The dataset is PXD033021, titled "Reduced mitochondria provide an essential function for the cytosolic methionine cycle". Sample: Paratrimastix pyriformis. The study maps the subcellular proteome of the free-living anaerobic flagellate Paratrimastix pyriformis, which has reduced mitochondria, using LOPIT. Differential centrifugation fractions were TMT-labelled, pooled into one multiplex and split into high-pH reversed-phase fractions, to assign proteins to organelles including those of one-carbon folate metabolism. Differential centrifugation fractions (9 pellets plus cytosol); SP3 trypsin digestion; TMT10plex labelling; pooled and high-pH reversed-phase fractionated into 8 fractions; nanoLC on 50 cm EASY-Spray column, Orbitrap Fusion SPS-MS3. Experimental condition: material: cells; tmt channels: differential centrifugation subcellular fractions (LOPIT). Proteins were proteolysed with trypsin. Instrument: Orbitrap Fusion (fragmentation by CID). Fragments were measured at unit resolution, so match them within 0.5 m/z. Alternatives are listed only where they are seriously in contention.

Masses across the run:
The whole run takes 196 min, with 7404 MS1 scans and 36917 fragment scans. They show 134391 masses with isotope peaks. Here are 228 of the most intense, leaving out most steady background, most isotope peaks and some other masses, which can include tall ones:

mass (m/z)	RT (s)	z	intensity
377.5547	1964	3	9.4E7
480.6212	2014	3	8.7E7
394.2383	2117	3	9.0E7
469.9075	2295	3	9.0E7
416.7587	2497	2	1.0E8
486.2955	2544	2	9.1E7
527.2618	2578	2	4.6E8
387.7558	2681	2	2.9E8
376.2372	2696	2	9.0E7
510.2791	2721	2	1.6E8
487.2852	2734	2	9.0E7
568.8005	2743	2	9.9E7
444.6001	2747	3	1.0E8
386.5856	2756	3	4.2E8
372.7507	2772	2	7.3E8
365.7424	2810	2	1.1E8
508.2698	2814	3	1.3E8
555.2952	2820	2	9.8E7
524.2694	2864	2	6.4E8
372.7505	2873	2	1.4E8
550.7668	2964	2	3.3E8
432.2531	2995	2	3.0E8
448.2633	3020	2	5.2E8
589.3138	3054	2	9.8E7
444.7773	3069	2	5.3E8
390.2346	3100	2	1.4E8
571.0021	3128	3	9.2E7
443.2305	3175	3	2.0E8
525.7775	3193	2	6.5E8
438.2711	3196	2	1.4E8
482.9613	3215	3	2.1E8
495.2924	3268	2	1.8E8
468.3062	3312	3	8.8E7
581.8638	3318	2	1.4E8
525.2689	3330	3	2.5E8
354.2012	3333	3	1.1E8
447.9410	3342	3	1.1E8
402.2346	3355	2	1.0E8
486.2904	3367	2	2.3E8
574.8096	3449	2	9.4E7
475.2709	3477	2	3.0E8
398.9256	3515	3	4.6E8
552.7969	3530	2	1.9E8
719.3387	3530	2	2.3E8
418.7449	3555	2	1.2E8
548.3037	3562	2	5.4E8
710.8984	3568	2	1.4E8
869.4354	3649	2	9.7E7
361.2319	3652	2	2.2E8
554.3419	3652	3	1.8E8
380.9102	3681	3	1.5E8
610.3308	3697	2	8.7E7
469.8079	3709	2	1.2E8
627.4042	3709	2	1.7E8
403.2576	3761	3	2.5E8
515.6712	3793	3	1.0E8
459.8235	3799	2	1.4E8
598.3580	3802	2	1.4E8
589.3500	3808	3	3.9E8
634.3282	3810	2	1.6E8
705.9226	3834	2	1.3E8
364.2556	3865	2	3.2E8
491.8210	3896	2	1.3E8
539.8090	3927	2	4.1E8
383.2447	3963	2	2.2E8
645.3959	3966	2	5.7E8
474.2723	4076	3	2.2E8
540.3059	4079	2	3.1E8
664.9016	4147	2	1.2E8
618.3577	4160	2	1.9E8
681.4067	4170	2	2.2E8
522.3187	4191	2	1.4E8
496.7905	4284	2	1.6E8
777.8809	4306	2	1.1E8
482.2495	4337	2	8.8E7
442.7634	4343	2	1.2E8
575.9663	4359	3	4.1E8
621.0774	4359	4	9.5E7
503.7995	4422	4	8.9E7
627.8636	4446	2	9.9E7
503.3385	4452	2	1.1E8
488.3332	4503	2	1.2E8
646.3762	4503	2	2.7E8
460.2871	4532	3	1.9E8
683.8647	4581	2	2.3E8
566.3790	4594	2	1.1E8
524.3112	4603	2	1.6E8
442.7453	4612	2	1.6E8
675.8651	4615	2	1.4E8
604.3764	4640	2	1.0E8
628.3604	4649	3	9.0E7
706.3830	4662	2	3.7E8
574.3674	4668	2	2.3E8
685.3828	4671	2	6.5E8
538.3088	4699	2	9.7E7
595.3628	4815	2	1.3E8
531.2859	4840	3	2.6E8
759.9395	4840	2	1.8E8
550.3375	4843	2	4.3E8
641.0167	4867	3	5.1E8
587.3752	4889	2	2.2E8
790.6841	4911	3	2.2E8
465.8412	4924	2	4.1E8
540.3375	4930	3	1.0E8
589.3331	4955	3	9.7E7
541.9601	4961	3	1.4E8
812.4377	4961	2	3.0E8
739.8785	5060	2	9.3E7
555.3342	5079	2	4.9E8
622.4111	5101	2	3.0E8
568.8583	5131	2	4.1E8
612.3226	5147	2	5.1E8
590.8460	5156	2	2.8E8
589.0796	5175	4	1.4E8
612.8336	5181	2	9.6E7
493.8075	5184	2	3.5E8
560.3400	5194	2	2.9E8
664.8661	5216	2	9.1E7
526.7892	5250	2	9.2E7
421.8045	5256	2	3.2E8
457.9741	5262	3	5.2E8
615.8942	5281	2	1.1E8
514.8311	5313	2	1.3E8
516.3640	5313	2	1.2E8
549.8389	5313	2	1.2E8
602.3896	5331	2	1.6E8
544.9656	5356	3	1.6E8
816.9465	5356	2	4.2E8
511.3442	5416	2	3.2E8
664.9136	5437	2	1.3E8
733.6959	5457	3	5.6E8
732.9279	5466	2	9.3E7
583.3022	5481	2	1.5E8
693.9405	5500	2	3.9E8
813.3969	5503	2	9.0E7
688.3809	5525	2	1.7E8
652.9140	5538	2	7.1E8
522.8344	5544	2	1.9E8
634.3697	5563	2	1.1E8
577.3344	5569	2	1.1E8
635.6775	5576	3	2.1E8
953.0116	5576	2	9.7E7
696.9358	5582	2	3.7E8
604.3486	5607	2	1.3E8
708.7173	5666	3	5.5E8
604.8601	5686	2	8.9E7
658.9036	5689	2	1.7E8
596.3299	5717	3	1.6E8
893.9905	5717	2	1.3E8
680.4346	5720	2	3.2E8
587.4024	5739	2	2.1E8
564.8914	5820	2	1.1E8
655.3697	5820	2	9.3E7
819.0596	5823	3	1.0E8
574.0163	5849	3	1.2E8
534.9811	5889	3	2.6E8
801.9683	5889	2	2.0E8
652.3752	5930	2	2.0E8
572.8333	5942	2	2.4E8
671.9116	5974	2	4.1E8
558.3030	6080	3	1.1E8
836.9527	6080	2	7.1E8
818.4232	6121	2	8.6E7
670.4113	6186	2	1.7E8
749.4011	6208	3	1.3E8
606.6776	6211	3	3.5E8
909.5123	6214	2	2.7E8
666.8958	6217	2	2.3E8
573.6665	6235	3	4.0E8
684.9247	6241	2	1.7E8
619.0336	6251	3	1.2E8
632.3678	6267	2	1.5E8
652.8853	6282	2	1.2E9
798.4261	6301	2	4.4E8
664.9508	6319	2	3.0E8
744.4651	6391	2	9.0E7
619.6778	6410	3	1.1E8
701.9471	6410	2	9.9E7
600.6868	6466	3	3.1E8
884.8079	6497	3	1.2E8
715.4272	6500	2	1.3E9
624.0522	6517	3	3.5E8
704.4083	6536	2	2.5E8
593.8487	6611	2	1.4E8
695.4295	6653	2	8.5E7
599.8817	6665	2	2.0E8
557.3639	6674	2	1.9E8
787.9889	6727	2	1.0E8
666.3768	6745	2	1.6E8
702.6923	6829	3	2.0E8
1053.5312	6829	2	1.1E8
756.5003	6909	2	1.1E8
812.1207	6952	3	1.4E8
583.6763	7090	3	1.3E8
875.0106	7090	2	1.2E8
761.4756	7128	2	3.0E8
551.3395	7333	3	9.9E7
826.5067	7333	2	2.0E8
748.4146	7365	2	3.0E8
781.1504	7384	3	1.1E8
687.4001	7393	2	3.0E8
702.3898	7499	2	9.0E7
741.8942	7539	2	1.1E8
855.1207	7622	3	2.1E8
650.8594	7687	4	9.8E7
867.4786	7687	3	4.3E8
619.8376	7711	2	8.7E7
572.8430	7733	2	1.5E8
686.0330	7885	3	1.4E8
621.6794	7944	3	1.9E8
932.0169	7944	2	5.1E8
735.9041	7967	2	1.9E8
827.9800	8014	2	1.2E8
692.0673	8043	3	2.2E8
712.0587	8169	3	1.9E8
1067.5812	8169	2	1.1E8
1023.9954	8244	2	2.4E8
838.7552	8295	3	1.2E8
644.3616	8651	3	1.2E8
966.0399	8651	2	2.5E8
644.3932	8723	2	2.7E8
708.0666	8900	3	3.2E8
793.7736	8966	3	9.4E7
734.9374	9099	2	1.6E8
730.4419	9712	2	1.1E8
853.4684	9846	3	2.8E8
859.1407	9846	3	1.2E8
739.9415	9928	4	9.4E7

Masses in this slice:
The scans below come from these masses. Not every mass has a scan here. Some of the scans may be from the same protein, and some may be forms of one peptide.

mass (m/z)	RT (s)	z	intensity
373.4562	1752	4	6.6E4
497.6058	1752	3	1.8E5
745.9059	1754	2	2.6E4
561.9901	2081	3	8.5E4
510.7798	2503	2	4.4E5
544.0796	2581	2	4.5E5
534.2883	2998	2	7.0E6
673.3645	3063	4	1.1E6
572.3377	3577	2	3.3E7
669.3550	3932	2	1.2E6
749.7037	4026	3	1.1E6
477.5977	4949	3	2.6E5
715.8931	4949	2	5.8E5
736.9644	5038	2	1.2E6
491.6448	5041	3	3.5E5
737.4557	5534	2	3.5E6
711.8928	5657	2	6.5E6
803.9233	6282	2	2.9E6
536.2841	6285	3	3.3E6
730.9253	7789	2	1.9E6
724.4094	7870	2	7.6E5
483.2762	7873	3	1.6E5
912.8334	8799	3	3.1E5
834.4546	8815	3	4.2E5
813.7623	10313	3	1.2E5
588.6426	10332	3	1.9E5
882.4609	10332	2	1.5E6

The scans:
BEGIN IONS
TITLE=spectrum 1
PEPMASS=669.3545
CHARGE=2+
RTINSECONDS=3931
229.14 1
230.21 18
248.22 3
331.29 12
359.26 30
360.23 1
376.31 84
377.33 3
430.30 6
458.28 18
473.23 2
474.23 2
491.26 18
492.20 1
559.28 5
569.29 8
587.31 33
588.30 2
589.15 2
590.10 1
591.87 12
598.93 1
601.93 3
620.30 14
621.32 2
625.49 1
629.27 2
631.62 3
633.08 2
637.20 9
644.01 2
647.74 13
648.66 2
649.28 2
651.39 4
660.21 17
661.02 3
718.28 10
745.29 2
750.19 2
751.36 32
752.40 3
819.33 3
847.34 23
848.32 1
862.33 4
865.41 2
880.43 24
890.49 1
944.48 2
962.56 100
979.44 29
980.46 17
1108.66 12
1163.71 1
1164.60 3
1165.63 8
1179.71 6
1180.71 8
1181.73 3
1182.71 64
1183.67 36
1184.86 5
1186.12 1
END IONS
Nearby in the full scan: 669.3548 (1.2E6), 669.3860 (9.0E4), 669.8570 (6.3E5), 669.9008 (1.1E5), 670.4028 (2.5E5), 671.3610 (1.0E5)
Peptide: (+229.16)-EVEMEDK(+229.16) - high, 99%
From: Pre-mRNA processing factor 4 (PRP4)-like domain-containing protein (PAPYR_10437, A0ABQ8UBS9)
Peak annotations:
331.29	a1
359.26	b1 or y1-NH3
376.31	y1
377.33	y1 iso1
430.30	a2
458.28	b2
473.23	y2-H2O
491.26	y2
492.20	y2 iso1
559.28	a3
569.29	b3-H2O
587.31	b3
588.30	b3 iso1
620.30	y3
621.32	y3 iso1
660.21	parent-H2O^2+
718.28	b4
751.36	y4
752.40	y4 iso1
819.33	a5
847.34	b5
848.32	b5 iso1
862.33	y5-H2O
880.43	y5
962.56	b6
979.44	y6
980.46	y6 iso1

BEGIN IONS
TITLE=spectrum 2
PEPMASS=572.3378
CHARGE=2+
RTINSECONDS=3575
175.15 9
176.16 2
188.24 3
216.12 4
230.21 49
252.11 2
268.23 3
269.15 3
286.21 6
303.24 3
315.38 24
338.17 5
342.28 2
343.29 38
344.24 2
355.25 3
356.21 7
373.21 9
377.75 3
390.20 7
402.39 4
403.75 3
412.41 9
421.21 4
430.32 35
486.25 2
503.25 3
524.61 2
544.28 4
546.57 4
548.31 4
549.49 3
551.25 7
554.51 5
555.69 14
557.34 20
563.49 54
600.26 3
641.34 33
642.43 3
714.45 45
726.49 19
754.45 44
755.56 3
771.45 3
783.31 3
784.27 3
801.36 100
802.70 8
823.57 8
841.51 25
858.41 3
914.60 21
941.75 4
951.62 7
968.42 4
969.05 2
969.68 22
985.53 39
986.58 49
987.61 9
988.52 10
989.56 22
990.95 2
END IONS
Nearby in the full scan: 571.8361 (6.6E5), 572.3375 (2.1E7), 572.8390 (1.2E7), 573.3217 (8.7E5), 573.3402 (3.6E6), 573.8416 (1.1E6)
Peptide: (+229.16)-ISPNISQR - high, 99%
From: Histidine kinase (PAPYR_703, A0ABQ8UZ95)
Peak annotations:
175.15	y1
286.21	y2-NH3
303.24	y2
315.38	a1
343.29	b1
373.21	y3-NH3
390.20	y3
402.39	a2
412.41	b2-H2O
430.32	b2
486.25	y4-NH3
503.25	y4
563.49	parent-H2O^2+
600.26	y5-NH3
641.34	b4
642.43	b4 iso1
714.45	y6
726.49	a5
754.45	b5
755.56	b5 iso1
801.36	y7
823.57	b6-H2O
841.51	b6
951.62	b7-H2O
969.68	b7

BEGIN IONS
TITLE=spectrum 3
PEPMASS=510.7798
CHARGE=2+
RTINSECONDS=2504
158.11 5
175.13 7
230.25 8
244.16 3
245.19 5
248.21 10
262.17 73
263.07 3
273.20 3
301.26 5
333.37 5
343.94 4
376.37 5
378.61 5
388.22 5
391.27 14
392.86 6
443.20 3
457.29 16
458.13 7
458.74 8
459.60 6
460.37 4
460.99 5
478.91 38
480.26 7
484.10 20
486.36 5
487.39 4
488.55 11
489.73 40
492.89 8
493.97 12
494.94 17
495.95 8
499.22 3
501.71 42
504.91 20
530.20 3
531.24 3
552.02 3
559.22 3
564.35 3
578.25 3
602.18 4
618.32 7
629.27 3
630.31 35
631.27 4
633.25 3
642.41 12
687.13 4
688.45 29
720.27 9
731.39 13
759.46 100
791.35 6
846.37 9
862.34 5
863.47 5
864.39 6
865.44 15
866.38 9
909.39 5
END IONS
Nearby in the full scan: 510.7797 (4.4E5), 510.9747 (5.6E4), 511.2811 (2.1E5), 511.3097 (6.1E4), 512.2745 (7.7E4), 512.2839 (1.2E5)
Peptide: (+229.16)-ASLEESR - high, 99%
From: Vacuolar protein sorting-associated protein 11 homolog (PAPYR_4711, A0ABQ8UJK0)
Peak annotations:
158.11	y1-NH3
175.13	y1
244.16	y2-H2O
245.19	y2-NH3
262.17	y2
273.20	a1
301.26	b1
388.22	b2
391.27	y3
501.71	parent-H2O^2+
630.31	b4
631.27	b4 iso1
633.25	y5
720.27	y6
731.39	a5
759.46	b5
846.37	b6

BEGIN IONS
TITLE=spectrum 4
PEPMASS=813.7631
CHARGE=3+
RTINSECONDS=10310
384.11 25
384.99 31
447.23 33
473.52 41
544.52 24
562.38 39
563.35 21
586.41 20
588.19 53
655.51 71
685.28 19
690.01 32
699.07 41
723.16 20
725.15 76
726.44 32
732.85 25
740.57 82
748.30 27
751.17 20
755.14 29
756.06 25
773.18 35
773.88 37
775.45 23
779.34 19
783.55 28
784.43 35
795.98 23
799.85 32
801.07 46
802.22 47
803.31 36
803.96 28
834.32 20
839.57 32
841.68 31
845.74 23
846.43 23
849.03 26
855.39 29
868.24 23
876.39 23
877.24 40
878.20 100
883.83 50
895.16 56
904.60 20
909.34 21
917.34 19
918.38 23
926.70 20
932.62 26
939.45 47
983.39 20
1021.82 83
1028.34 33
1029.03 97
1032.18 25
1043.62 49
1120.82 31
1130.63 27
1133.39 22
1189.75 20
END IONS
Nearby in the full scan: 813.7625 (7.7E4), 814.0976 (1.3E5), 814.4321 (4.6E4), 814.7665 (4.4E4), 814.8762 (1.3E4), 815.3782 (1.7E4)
Peptide: no reliable match

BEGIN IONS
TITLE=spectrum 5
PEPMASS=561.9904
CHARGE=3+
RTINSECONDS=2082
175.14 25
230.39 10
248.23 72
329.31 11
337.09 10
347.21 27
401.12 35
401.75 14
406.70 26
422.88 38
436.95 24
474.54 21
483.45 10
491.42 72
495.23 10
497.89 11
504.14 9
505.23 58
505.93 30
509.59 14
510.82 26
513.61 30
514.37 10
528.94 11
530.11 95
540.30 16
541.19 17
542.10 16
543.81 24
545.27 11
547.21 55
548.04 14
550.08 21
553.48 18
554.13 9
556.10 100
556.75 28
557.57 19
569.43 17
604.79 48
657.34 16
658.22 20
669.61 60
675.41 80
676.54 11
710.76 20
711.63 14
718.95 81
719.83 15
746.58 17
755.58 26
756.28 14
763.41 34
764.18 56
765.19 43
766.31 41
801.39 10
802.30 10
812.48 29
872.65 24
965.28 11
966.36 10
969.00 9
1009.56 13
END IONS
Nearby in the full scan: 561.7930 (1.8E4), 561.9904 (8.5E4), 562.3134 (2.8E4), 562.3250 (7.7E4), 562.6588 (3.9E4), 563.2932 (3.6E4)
Peptide: unknown

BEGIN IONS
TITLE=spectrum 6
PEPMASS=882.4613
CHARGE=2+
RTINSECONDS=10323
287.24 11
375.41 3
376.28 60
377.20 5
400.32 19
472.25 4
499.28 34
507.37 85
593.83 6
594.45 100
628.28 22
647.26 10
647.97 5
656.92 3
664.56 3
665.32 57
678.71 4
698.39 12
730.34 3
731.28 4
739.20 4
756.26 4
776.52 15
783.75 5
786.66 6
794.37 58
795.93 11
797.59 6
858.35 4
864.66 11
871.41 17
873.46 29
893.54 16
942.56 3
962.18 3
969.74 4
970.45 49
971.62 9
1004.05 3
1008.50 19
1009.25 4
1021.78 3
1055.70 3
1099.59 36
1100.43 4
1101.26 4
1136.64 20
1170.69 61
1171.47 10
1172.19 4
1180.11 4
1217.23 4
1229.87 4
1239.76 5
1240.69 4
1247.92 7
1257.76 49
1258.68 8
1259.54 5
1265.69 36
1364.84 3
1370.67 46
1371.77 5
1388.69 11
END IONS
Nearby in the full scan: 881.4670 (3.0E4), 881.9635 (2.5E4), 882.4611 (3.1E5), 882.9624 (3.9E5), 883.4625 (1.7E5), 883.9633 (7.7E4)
Peptide: (+42.01)-MLLVEQDVEASMK(+229.16) - high, 99%
From: Ras-related protein Rab-23 (PAPYR_172, A0ABQ8UZG0)
Peak annotations:
287.24	b2
376.28	y1
377.20	y1 iso1
400.32	b3
499.28	b4
507.37	y2
594.45	y3
628.28	b5
665.32	y4
756.26	b6
776.52	y5-H2O
794.37	y5
795.93	y12^2+
871.41	b7
873.46	parent-H2O^2+
893.54	y6
942.56	a8
970.45	b8
971.62	b8 iso1
1008.50	y7
1099.59	b9
1100.43	b9 iso1
1136.64	y8
1170.69	b10
1239.76	b11-H2O
1257.76	b11
1258.68	b11 iso1
1265.69	y9
1364.84	y10
1370.67	b12-H2O
1388.69	b12

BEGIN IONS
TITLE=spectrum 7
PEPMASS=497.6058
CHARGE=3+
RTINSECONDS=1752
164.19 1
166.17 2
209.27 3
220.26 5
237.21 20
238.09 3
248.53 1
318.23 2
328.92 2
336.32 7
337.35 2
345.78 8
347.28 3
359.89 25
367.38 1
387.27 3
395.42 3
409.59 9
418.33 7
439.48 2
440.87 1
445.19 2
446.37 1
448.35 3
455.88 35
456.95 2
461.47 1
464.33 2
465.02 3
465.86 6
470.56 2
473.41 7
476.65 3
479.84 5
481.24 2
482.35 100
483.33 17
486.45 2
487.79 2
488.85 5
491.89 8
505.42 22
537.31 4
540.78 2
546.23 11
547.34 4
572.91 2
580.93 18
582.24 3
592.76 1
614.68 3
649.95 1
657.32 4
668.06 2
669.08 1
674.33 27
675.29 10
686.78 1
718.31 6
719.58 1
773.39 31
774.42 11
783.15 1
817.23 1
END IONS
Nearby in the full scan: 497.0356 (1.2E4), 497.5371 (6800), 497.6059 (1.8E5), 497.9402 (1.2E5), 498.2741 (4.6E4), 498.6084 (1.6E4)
Peptide: (+229.16)-HDVHVQQATAR - high, 99%
From: Lysine methyltransferase (PAPYR_2604, A0ABQ8UPN8)
Peak annotations:
347.28	y3
359.89	b4^2+
387.27	y7^2+
409.59	b5^2+
418.33	y4
455.88	y8^2+
473.41	b6^2+
482.35	b2
483.33	b2 iso1
505.42	y9^2+
537.31	b7^2+
546.23	y5
547.34	y5 iso1
657.32	y6-NH3
674.33	y6
675.29	y6 iso1
718.31	b4
773.39	y7
774.42	y7 iso1

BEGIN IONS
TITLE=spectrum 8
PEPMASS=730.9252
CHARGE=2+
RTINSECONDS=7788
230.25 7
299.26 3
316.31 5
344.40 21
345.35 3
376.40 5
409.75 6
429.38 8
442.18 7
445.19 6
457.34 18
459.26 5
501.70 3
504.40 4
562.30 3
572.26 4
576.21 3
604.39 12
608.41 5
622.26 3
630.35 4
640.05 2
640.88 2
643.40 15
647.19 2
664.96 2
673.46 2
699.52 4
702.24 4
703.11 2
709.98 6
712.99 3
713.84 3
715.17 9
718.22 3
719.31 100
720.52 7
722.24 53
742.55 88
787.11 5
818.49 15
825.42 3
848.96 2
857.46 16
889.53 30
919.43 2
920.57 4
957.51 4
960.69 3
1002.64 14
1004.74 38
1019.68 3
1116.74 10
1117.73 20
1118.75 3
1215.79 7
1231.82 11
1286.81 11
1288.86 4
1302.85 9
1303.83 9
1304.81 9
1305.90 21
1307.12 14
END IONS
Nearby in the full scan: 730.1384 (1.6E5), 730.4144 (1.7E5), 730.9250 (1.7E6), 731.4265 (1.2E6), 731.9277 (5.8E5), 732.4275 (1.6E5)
Peptide: (+229.16)-NLFDVAINVAR - high, 99%
From: Vacuolar protein sorting-associated protein 11 homolog (PAPYR_4711, A0ABQ8UJK0)
Peak annotations:
316.31	a1
344.40	b1
429.38	a2
457.34	b2
459.26	y4
604.39	b3
643.40	y6
719.31	b4
722.24	parent-H2O^2+
742.55	y7
818.49	b5
857.46	y8
889.53	b6
1002.64	b7
1004.74	y9
1116.74	b8
1117.73	y10
1118.75	y10 iso1
1215.79	b9
1286.81	b10

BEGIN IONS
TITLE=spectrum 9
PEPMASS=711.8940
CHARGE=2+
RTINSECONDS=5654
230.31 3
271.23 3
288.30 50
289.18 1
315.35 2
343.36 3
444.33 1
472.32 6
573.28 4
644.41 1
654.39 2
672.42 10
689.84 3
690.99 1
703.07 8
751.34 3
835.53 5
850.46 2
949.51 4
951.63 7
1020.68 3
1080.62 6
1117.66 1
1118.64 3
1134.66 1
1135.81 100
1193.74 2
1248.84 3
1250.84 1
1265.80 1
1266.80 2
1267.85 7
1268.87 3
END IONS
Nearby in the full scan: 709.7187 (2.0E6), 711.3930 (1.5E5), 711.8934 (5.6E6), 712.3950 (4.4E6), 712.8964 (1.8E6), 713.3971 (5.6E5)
Peptide: (+229.16)-LTEAFQESLR - low, 60% / (+229.16)-INYATWRNR - very low, 10%
More than one peptide fits the precursor and some of the fragments.
From: Synaptojanin (PAPYR_8333, A0ABQ8UAV4), if the peptide is right
Peak annotations (best match):
271.23	y2-NH3
288.30	y2
315.35	a1
343.36	b1
573.28	b3
703.07	parent-H2O^2+
1020.68	a7
1080.62	y9
1117.66	b8-H2O
1118.64	b8-NH3
1135.81	b8
1248.84	b9

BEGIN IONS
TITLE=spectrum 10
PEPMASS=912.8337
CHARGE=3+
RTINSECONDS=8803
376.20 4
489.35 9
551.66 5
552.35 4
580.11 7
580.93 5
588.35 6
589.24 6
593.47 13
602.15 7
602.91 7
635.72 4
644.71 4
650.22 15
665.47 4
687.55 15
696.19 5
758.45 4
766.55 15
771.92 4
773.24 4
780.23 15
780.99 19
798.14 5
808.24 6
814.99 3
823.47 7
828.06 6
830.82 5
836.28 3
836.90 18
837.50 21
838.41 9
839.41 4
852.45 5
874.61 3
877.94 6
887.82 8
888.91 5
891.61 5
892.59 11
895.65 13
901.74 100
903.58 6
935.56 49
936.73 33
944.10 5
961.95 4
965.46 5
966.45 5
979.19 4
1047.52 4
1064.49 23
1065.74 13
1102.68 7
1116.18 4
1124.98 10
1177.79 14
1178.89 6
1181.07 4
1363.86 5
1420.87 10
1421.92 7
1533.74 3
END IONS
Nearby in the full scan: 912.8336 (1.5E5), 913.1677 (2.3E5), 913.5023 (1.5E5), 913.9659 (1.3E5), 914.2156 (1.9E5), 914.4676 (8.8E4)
Peptide: (+229.16)-AMEQYLHTIGWLEPSYVIK(+229.16) - high, 99%
From: Vacuolar protein sorting-associated protein 11 homolog (PAPYR_4711, A0ABQ8UJK0)
Peak annotations:
489.35	y2
588.35	y3
593.47	b8-H2O^2+
650.22	b9-H2O^2+ or b9-NH3^2+
687.55	b10^2+
780.23	b11^2+
836.90	b12^2+
852.45	b5
892.59	b13-H2O^2+
901.74	b13^2+
935.56	y6
936.73	y6 iso1
965.46	b6
1064.49	y7
1102.68	b7
1124.98	b17^2+
1177.79	y8
1178.89	y8 iso1
1181.07	b18^2+
1363.86	y9
1420.87	y10
1421.92	y10 iso1
1533.74	y11

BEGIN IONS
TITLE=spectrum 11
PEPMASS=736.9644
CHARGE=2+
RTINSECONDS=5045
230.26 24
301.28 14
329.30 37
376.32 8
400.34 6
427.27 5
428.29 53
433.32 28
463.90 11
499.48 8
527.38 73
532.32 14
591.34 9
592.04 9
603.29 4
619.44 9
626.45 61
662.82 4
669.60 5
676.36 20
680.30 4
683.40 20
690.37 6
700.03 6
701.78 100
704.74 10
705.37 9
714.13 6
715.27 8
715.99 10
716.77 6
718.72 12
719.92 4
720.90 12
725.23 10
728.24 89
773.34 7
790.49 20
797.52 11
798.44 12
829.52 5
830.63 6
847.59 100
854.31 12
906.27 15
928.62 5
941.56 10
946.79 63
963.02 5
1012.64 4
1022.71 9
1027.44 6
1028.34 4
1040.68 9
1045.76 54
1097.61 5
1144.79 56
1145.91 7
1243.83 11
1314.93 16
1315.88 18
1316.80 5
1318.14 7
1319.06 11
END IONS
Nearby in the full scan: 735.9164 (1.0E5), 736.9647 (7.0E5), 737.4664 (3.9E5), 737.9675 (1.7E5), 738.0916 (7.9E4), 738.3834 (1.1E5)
Peptide: (+229.16)-VVVVGNGSVGK(+229.16) - high, 99%
From: Ras-related protein Rab-23 (PAPYR_172, A0ABQ8UZG0)
Peak annotations:
301.28	a1
329.30	b1
376.32	y1
400.34	a2
428.29	b2
433.32	y2
499.48	a3
527.38	b3
532.32	y3
619.44	y4
626.45	b4
676.36	y5
683.40	b5
728.24	parent-H2O^2+
773.34	y6-NH3
790.49	y6
797.52	b6
829.52	y7-H2O
830.63	y7-NH3
847.59	y7
854.31	b7
928.62	y8-H2O
941.56	b8
946.79	y8
1012.64	a9
1022.71	b9-H2O
1040.68	b9
1045.76	y9
1097.61	b10
1144.79	y10
1145.91	y10 iso1

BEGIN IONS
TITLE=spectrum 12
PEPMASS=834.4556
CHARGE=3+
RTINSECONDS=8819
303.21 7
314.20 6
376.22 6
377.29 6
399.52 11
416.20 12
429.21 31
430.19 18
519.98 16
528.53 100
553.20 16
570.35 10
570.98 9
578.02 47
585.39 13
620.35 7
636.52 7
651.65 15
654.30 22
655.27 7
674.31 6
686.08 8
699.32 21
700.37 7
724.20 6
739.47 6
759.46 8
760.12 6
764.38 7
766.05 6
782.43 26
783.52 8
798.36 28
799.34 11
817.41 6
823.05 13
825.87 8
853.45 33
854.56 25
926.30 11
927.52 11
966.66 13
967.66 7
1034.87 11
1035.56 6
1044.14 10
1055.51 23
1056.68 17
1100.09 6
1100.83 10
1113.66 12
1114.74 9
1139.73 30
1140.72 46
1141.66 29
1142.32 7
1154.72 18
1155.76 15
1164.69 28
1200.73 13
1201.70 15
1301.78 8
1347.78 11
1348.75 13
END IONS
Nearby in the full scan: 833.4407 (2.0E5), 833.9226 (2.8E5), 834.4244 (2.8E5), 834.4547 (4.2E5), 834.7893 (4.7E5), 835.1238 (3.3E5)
Peptide: (+229.16)-QNLNVQEVFSFLAQTHLQR - high, 99%
From: Ras-related protein Rab-23 (PAPYR_172, A0ABQ8UZG0)
Peak annotations:
303.21	y2
416.20	y3
528.53	b7^2+
553.20	y4
578.02	b8^2+
585.39	b3
651.65	b9^2+
654.30	y5
655.27	y5 iso1
674.31	y11^2+
686.08	b10-H2O^2+
699.32	b4
700.37	b4 iso1
724.20	y12^2+
759.46	b11-H2O^2+
764.38	y6-H2O
782.43	y6
783.52	y6 iso1
798.36	b5
799.34	b5 iso1
853.45	y7
966.66	y8
967.66	y8 iso1
1055.51	b7
1056.68	b7 iso1
1100.09	b17^2+
1113.66	y9
1114.74	y9 iso1
1154.72	b8
1155.76	b8 iso1
1200.73	y10
1301.78	b9
1347.78	y11

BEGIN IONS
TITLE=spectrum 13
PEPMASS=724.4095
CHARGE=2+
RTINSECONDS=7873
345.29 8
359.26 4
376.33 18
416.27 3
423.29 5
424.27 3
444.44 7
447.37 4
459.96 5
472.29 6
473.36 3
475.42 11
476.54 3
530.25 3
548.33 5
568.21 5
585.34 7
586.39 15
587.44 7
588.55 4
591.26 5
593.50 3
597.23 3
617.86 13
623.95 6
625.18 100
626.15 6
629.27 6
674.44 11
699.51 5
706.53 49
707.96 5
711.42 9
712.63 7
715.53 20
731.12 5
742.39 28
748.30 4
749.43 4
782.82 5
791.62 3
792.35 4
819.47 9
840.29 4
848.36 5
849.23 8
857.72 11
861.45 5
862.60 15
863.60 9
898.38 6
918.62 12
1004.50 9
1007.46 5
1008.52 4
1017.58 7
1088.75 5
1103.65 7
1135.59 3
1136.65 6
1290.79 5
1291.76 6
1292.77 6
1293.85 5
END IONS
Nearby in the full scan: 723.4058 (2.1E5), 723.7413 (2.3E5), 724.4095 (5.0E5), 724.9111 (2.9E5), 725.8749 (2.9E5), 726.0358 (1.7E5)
Peptide: (+229.16)-DVFDLVVANAR - high, 99%
From: 5'-nucleotidase (PAPYR_6480, A0ABQ8UFC8)
Peak annotations:
345.29	b1
416.27	a2
444.44	b2
530.25	y5
591.26	b3
706.53	b4
715.53	parent-H2O^2+
742.39	y7
819.47	b5
857.72	y8
918.62	b6
1004.50	y9
1017.58	b7
1088.75	b8
1103.65	y10

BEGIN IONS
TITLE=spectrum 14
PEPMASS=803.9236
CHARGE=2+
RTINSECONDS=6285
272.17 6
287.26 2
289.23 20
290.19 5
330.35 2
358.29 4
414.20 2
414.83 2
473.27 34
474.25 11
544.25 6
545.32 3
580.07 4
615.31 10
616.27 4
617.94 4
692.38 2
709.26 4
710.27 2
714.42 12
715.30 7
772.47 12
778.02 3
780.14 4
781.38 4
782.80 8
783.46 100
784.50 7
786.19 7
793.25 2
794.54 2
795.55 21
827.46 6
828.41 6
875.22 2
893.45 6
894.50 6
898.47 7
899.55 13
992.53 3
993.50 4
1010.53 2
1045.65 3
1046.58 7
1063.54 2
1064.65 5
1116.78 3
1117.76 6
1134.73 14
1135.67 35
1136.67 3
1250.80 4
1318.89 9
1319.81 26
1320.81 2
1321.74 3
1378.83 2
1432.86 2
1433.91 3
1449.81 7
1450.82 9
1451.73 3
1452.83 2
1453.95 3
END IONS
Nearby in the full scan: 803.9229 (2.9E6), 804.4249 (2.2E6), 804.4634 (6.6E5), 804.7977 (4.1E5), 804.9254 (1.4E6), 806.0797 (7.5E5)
Peptide: (+229.16)-GADAAVLAFASDNR - high, 99%
From: Ras-related protein Rab-23 (PAPYR_172, A0ABQ8UZG0)
Peak annotations:
272.17	y2-NH3
287.26	b1
289.23	y2
330.35	a2
358.29	b2
473.27	b3
615.31	b5
616.27	b5 iso1
692.38	y6-NH3
709.26	y6
710.27	y6 iso1
714.42	b6
827.46	b7
893.45	y8
898.47	b8
992.53	y9
1046.58	y10-NH3
1063.54	y10
1134.73	y11
1318.89	b12
1432.86	b13

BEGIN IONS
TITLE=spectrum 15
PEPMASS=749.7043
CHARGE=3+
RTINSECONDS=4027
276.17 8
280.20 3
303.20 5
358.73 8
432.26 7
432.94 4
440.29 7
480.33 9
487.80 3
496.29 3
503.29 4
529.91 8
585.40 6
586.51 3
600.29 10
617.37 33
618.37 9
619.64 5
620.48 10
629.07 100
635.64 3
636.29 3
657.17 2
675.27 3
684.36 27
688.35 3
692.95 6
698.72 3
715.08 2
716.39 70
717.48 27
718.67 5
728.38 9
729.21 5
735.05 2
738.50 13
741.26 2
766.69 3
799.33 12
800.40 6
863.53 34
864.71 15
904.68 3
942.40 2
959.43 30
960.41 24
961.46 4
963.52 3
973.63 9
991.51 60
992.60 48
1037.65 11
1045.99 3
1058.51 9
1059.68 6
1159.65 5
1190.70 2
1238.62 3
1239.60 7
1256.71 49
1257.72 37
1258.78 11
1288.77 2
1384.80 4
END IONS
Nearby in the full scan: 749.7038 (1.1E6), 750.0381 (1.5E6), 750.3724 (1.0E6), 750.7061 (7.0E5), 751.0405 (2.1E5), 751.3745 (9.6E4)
Peptide: (+229.16)-TTANVFQPTVC(+57.02)AQC(+57.02)HQR - high, 99%
From: Vacuolar protein sorting-associated protein 11 homolog (PAPYR_4711, A0ABQ8UJK0)
Peak annotations:
303.20	y2
358.73	b5^2+
432.26	b2
440.29	y3
480.33	y7^2+
503.29	b3
529.91	y8^2+
600.29	y4
617.37	b4
618.37	b4 iso1
629.07	y10^2+
692.95	y11^2+
716.39	b5
717.48	b5 iso1
728.38	y5
729.21	y5 iso1
799.33	y6
800.40	y6 iso1
863.53	b6
864.71	b6 iso1
904.68	b14^2+
942.40	y7-NH3
959.43	y7
960.41	y7 iso1
991.51	b7
992.60	b7 iso1
1058.51	y8
1059.68	y8 iso1
1159.65	y9
1238.62	y10-H2O
1239.60	y10-NH3
1256.71	y10
1257.72	y10 iso1
1288.77	b10
1384.80	y11

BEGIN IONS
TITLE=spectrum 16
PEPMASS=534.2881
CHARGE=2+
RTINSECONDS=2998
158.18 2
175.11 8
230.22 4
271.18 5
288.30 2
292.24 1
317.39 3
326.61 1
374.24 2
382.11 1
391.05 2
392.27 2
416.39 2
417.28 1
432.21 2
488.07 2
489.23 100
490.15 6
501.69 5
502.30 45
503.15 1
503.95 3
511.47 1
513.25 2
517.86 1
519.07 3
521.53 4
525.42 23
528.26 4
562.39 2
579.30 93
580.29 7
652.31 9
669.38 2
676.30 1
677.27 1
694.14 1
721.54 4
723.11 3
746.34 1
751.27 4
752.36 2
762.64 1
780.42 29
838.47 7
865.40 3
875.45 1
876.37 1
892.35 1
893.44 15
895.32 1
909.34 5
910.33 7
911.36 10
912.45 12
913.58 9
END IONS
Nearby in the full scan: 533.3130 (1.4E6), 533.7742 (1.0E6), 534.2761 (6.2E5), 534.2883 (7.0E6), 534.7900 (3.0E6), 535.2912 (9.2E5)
Peptide: (+229.16)-SGDYQLR - high, 99%
From: Adaptor protein complex 1 (AP-1) (PAPYR_3422, A0ABQ8UMI6)
Peak annotations:
175.11	y1
271.18	y2-NH3
288.30	y2
489.23	b3
490.15	b3 iso1
525.42	parent-H2O^2+
579.30	y4
580.29	y4 iso1
652.31	b4
751.27	y6
780.42	b5
865.40	a6
893.44	b6

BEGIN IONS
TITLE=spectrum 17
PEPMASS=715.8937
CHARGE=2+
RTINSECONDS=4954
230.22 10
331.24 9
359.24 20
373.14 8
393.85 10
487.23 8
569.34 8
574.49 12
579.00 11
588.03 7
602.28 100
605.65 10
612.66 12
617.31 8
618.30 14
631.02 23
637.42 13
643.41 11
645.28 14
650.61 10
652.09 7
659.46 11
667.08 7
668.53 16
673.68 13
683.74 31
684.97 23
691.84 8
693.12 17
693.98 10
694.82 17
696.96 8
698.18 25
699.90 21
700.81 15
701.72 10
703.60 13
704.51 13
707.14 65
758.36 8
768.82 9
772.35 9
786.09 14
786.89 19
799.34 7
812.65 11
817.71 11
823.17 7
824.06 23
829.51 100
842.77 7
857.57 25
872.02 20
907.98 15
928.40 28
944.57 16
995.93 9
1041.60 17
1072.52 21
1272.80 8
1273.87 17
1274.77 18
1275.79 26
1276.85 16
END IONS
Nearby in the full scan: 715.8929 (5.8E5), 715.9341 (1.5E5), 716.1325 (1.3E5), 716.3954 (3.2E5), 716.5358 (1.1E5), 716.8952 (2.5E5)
Peptide: (+229.16)-EQDALAAISQR - high, 99%
From: Synaptojanin (PAPYR_8333, A0ABQ8UAV4)
Peak annotations:
331.24	a1
359.24	b1
373.14	y3-NH3
487.23	b2
574.49	y5
602.28	b3
645.28	y6 or a4
707.14	parent-H2O^2+
758.36	y7 or a5
829.51	y8
857.57	b6
928.40	b7
944.57	y9
1041.60	b8
1072.52	y10

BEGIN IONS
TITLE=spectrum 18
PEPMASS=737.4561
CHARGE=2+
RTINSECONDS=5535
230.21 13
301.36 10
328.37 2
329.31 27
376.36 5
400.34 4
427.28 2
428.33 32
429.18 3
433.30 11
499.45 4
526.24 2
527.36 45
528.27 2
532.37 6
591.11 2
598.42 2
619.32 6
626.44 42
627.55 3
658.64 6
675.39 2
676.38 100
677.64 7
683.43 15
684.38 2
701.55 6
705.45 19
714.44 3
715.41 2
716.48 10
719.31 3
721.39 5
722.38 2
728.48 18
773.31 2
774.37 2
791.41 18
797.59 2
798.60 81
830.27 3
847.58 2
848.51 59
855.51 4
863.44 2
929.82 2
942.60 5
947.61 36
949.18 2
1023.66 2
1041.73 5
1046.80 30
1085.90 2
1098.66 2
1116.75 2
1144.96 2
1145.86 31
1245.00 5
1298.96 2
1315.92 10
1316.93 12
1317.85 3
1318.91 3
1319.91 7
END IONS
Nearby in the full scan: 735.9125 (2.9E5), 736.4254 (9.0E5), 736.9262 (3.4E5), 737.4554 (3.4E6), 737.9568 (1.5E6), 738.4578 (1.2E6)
Compared with scan 11, this peptide measures about 0.98 Da heavier. Recurring here: that scan's b3, b4, b5, y1, y2, y3, y4 and y5.
Peptide: (+229.16)-VVVVGN(+0.98)GSVGK(+229.16) - high, 99%
From: Ras-related protein Rab-23 (PAPYR_172, A0ABQ8UZG0)
Peak annotations:
301.36	a1
329.31	b1
376.36	y1
400.34	a2
428.33	b2
429.18	b2 iso1
433.30	y2
499.45	a3
527.36	b3
528.27	b3 iso1
532.37	y3
598.42	a4
619.32	y4
626.44	b4
627.55	b4 iso1
676.38	y5
683.43	b5
684.38	b5 iso1
728.48	parent-H2O^2+
773.31	y6-H2O
791.41	y6
798.60	b6
848.51	y7
855.51	b7
942.60	b8
947.61	y8
1023.66	b9-H2O
1041.73	b9
1046.80	y9
1098.66	b10
1145.86	y10

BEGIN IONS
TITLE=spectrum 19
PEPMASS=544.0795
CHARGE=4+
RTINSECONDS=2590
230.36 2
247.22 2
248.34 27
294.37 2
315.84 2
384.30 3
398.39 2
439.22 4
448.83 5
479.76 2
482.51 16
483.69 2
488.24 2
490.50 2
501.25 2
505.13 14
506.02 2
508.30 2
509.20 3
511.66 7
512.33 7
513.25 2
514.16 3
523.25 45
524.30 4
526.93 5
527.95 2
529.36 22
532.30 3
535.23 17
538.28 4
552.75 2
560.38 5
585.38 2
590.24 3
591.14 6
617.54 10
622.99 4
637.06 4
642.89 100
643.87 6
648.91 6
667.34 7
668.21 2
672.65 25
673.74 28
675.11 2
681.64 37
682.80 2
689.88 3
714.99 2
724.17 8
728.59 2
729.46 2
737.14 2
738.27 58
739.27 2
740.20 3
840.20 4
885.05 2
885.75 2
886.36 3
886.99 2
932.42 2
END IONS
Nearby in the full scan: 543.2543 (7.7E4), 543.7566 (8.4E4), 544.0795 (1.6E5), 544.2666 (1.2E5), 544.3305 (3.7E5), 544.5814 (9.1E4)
Peptide: not identified

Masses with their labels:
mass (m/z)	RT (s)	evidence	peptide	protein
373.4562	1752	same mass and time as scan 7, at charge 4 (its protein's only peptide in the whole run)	(+229.16)-HDVHVQQATAR	Lysine methyltransferase (A0ABQ8UPN8) (rests on one peptide)
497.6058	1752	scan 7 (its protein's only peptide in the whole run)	(+229.16)-HDVHVQQATAR	Lysine methyltransferase (A0ABQ8UPN8) (rests on one peptide)
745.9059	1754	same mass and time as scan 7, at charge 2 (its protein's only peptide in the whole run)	(+229.16)-HDVHVQQATAR	Lysine methyltransferase (A0ABQ8UPN8) (rests on one peptide)
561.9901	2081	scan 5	unknown	-
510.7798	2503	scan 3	(+229.16)-ASLEESR	Vacuolar protein sorting-associated protein 11 homolog (A0ABQ8UJK0)
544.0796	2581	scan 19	unknown	-
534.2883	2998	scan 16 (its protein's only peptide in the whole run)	(+229.16)-SGDYQLR	Adaptor protein complex 1 (AP-1) (A0ABQ8UMI6) (rests on one peptide)
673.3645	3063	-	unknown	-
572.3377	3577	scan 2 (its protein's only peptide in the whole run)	(+229.16)-ISPNISQR	Histidine kinase (A0ABQ8UZ95) (rests on one peptide)
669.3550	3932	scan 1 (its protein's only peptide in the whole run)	(+229.16)-EVEMEDK(+229.16)	Pre-mRNA processing factor 4 (PRP4)-like domain-containing protein (A0ABQ8UBS9) (rests on one peptide)
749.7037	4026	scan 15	(+229.16)-TTANVFQPTVC(+57.02)AQC(+57.02)HQR	Vacuolar protein sorting-associated protein 11 homolog (A0ABQ8UJK0)
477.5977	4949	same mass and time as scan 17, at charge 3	(+229.16)-EQDALAAISQR	Synaptojanin (A0ABQ8UAV4)
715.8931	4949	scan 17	(+229.16)-EQDALAAISQR	Synaptojanin (A0ABQ8UAV4)
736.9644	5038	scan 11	(+229.16)-VVVVGNGSVGK(+229.16)	Ras-related protein Rab-23 (A0ABQ8UZG0)
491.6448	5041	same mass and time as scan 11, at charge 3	(+229.16)-VVVVGNGSVGK(+229.16)	Ras-related protein Rab-23 (A0ABQ8UZG0)
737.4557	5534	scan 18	(+229.16)-VVVVGN(+0.98)GSVGK(+229.16)	Ras-related protein Rab-23 (A0ABQ8UZG0)
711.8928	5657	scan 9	(+229.16)-LTEAFQESLR (uncertain)	Synaptojanin (A0ABQ8UAV4), if the peptide is right
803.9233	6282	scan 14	(+229.16)-GADAAVLAFASDNR	Ras-related protein Rab-23 (A0ABQ8UZG0)
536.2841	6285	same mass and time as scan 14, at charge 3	(+229.16)-GADAAVLAFASDNR	Ras-related protein Rab-23 (A0ABQ8UZG0)
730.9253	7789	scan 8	(+229.16)-NLFDVAINVAR	Vacuolar protein sorting-associated protein 11 homolog (A0ABQ8UJK0)
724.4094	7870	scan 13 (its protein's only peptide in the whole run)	(+229.16)-DVFDLVVANAR	5'-nucleotidase (A0ABQ8UFC8) (rests on one peptide)
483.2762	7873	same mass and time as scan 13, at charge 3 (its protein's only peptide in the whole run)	(+229.16)-DVFDLVVANAR	5'-nucleotidase (A0ABQ8UFC8) (rests on one peptide)
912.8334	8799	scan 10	(+229.16)-AMEQYLHTIGWLEPSYVIK(+229.16)	Vacuolar protein sorting-associated protein 11 homolog (A0ABQ8UJK0)
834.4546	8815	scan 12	(+229.16)-QNLNVQEVFSFLAQTHLQR	Ras-related protein Rab-23 (A0ABQ8UZG0)
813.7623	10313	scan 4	unknown	-
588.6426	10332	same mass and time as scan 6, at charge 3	(+42.01)-MLLVEQDVEASMK(+229.16)	Ras-related protein Rab-23 (A0ABQ8UZG0)
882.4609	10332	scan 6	(+42.01)-MLLVEQDVEASMK(+229.16)	Ras-related protein Rab-23 (A0ABQ8UZG0)

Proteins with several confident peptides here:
- Scans 3, 8, 10 and 15: 4 peptides of Vacuolar protein sorting-associated protein 11 homolog (PAPYR_4711, A0ABQ8UJK0). These scans cover residues 361-367, 457-467, 497-515 and 909-925 of its 1020 residues.
- Scans 6, 11, 12, 14 and 18: 4 peptides of Ras-related protein Rab-23 (PAPYR_172, A0ABQ8UZG0). These scans cover residues 1-24, 85-98 and 158-176 of its 246 residues.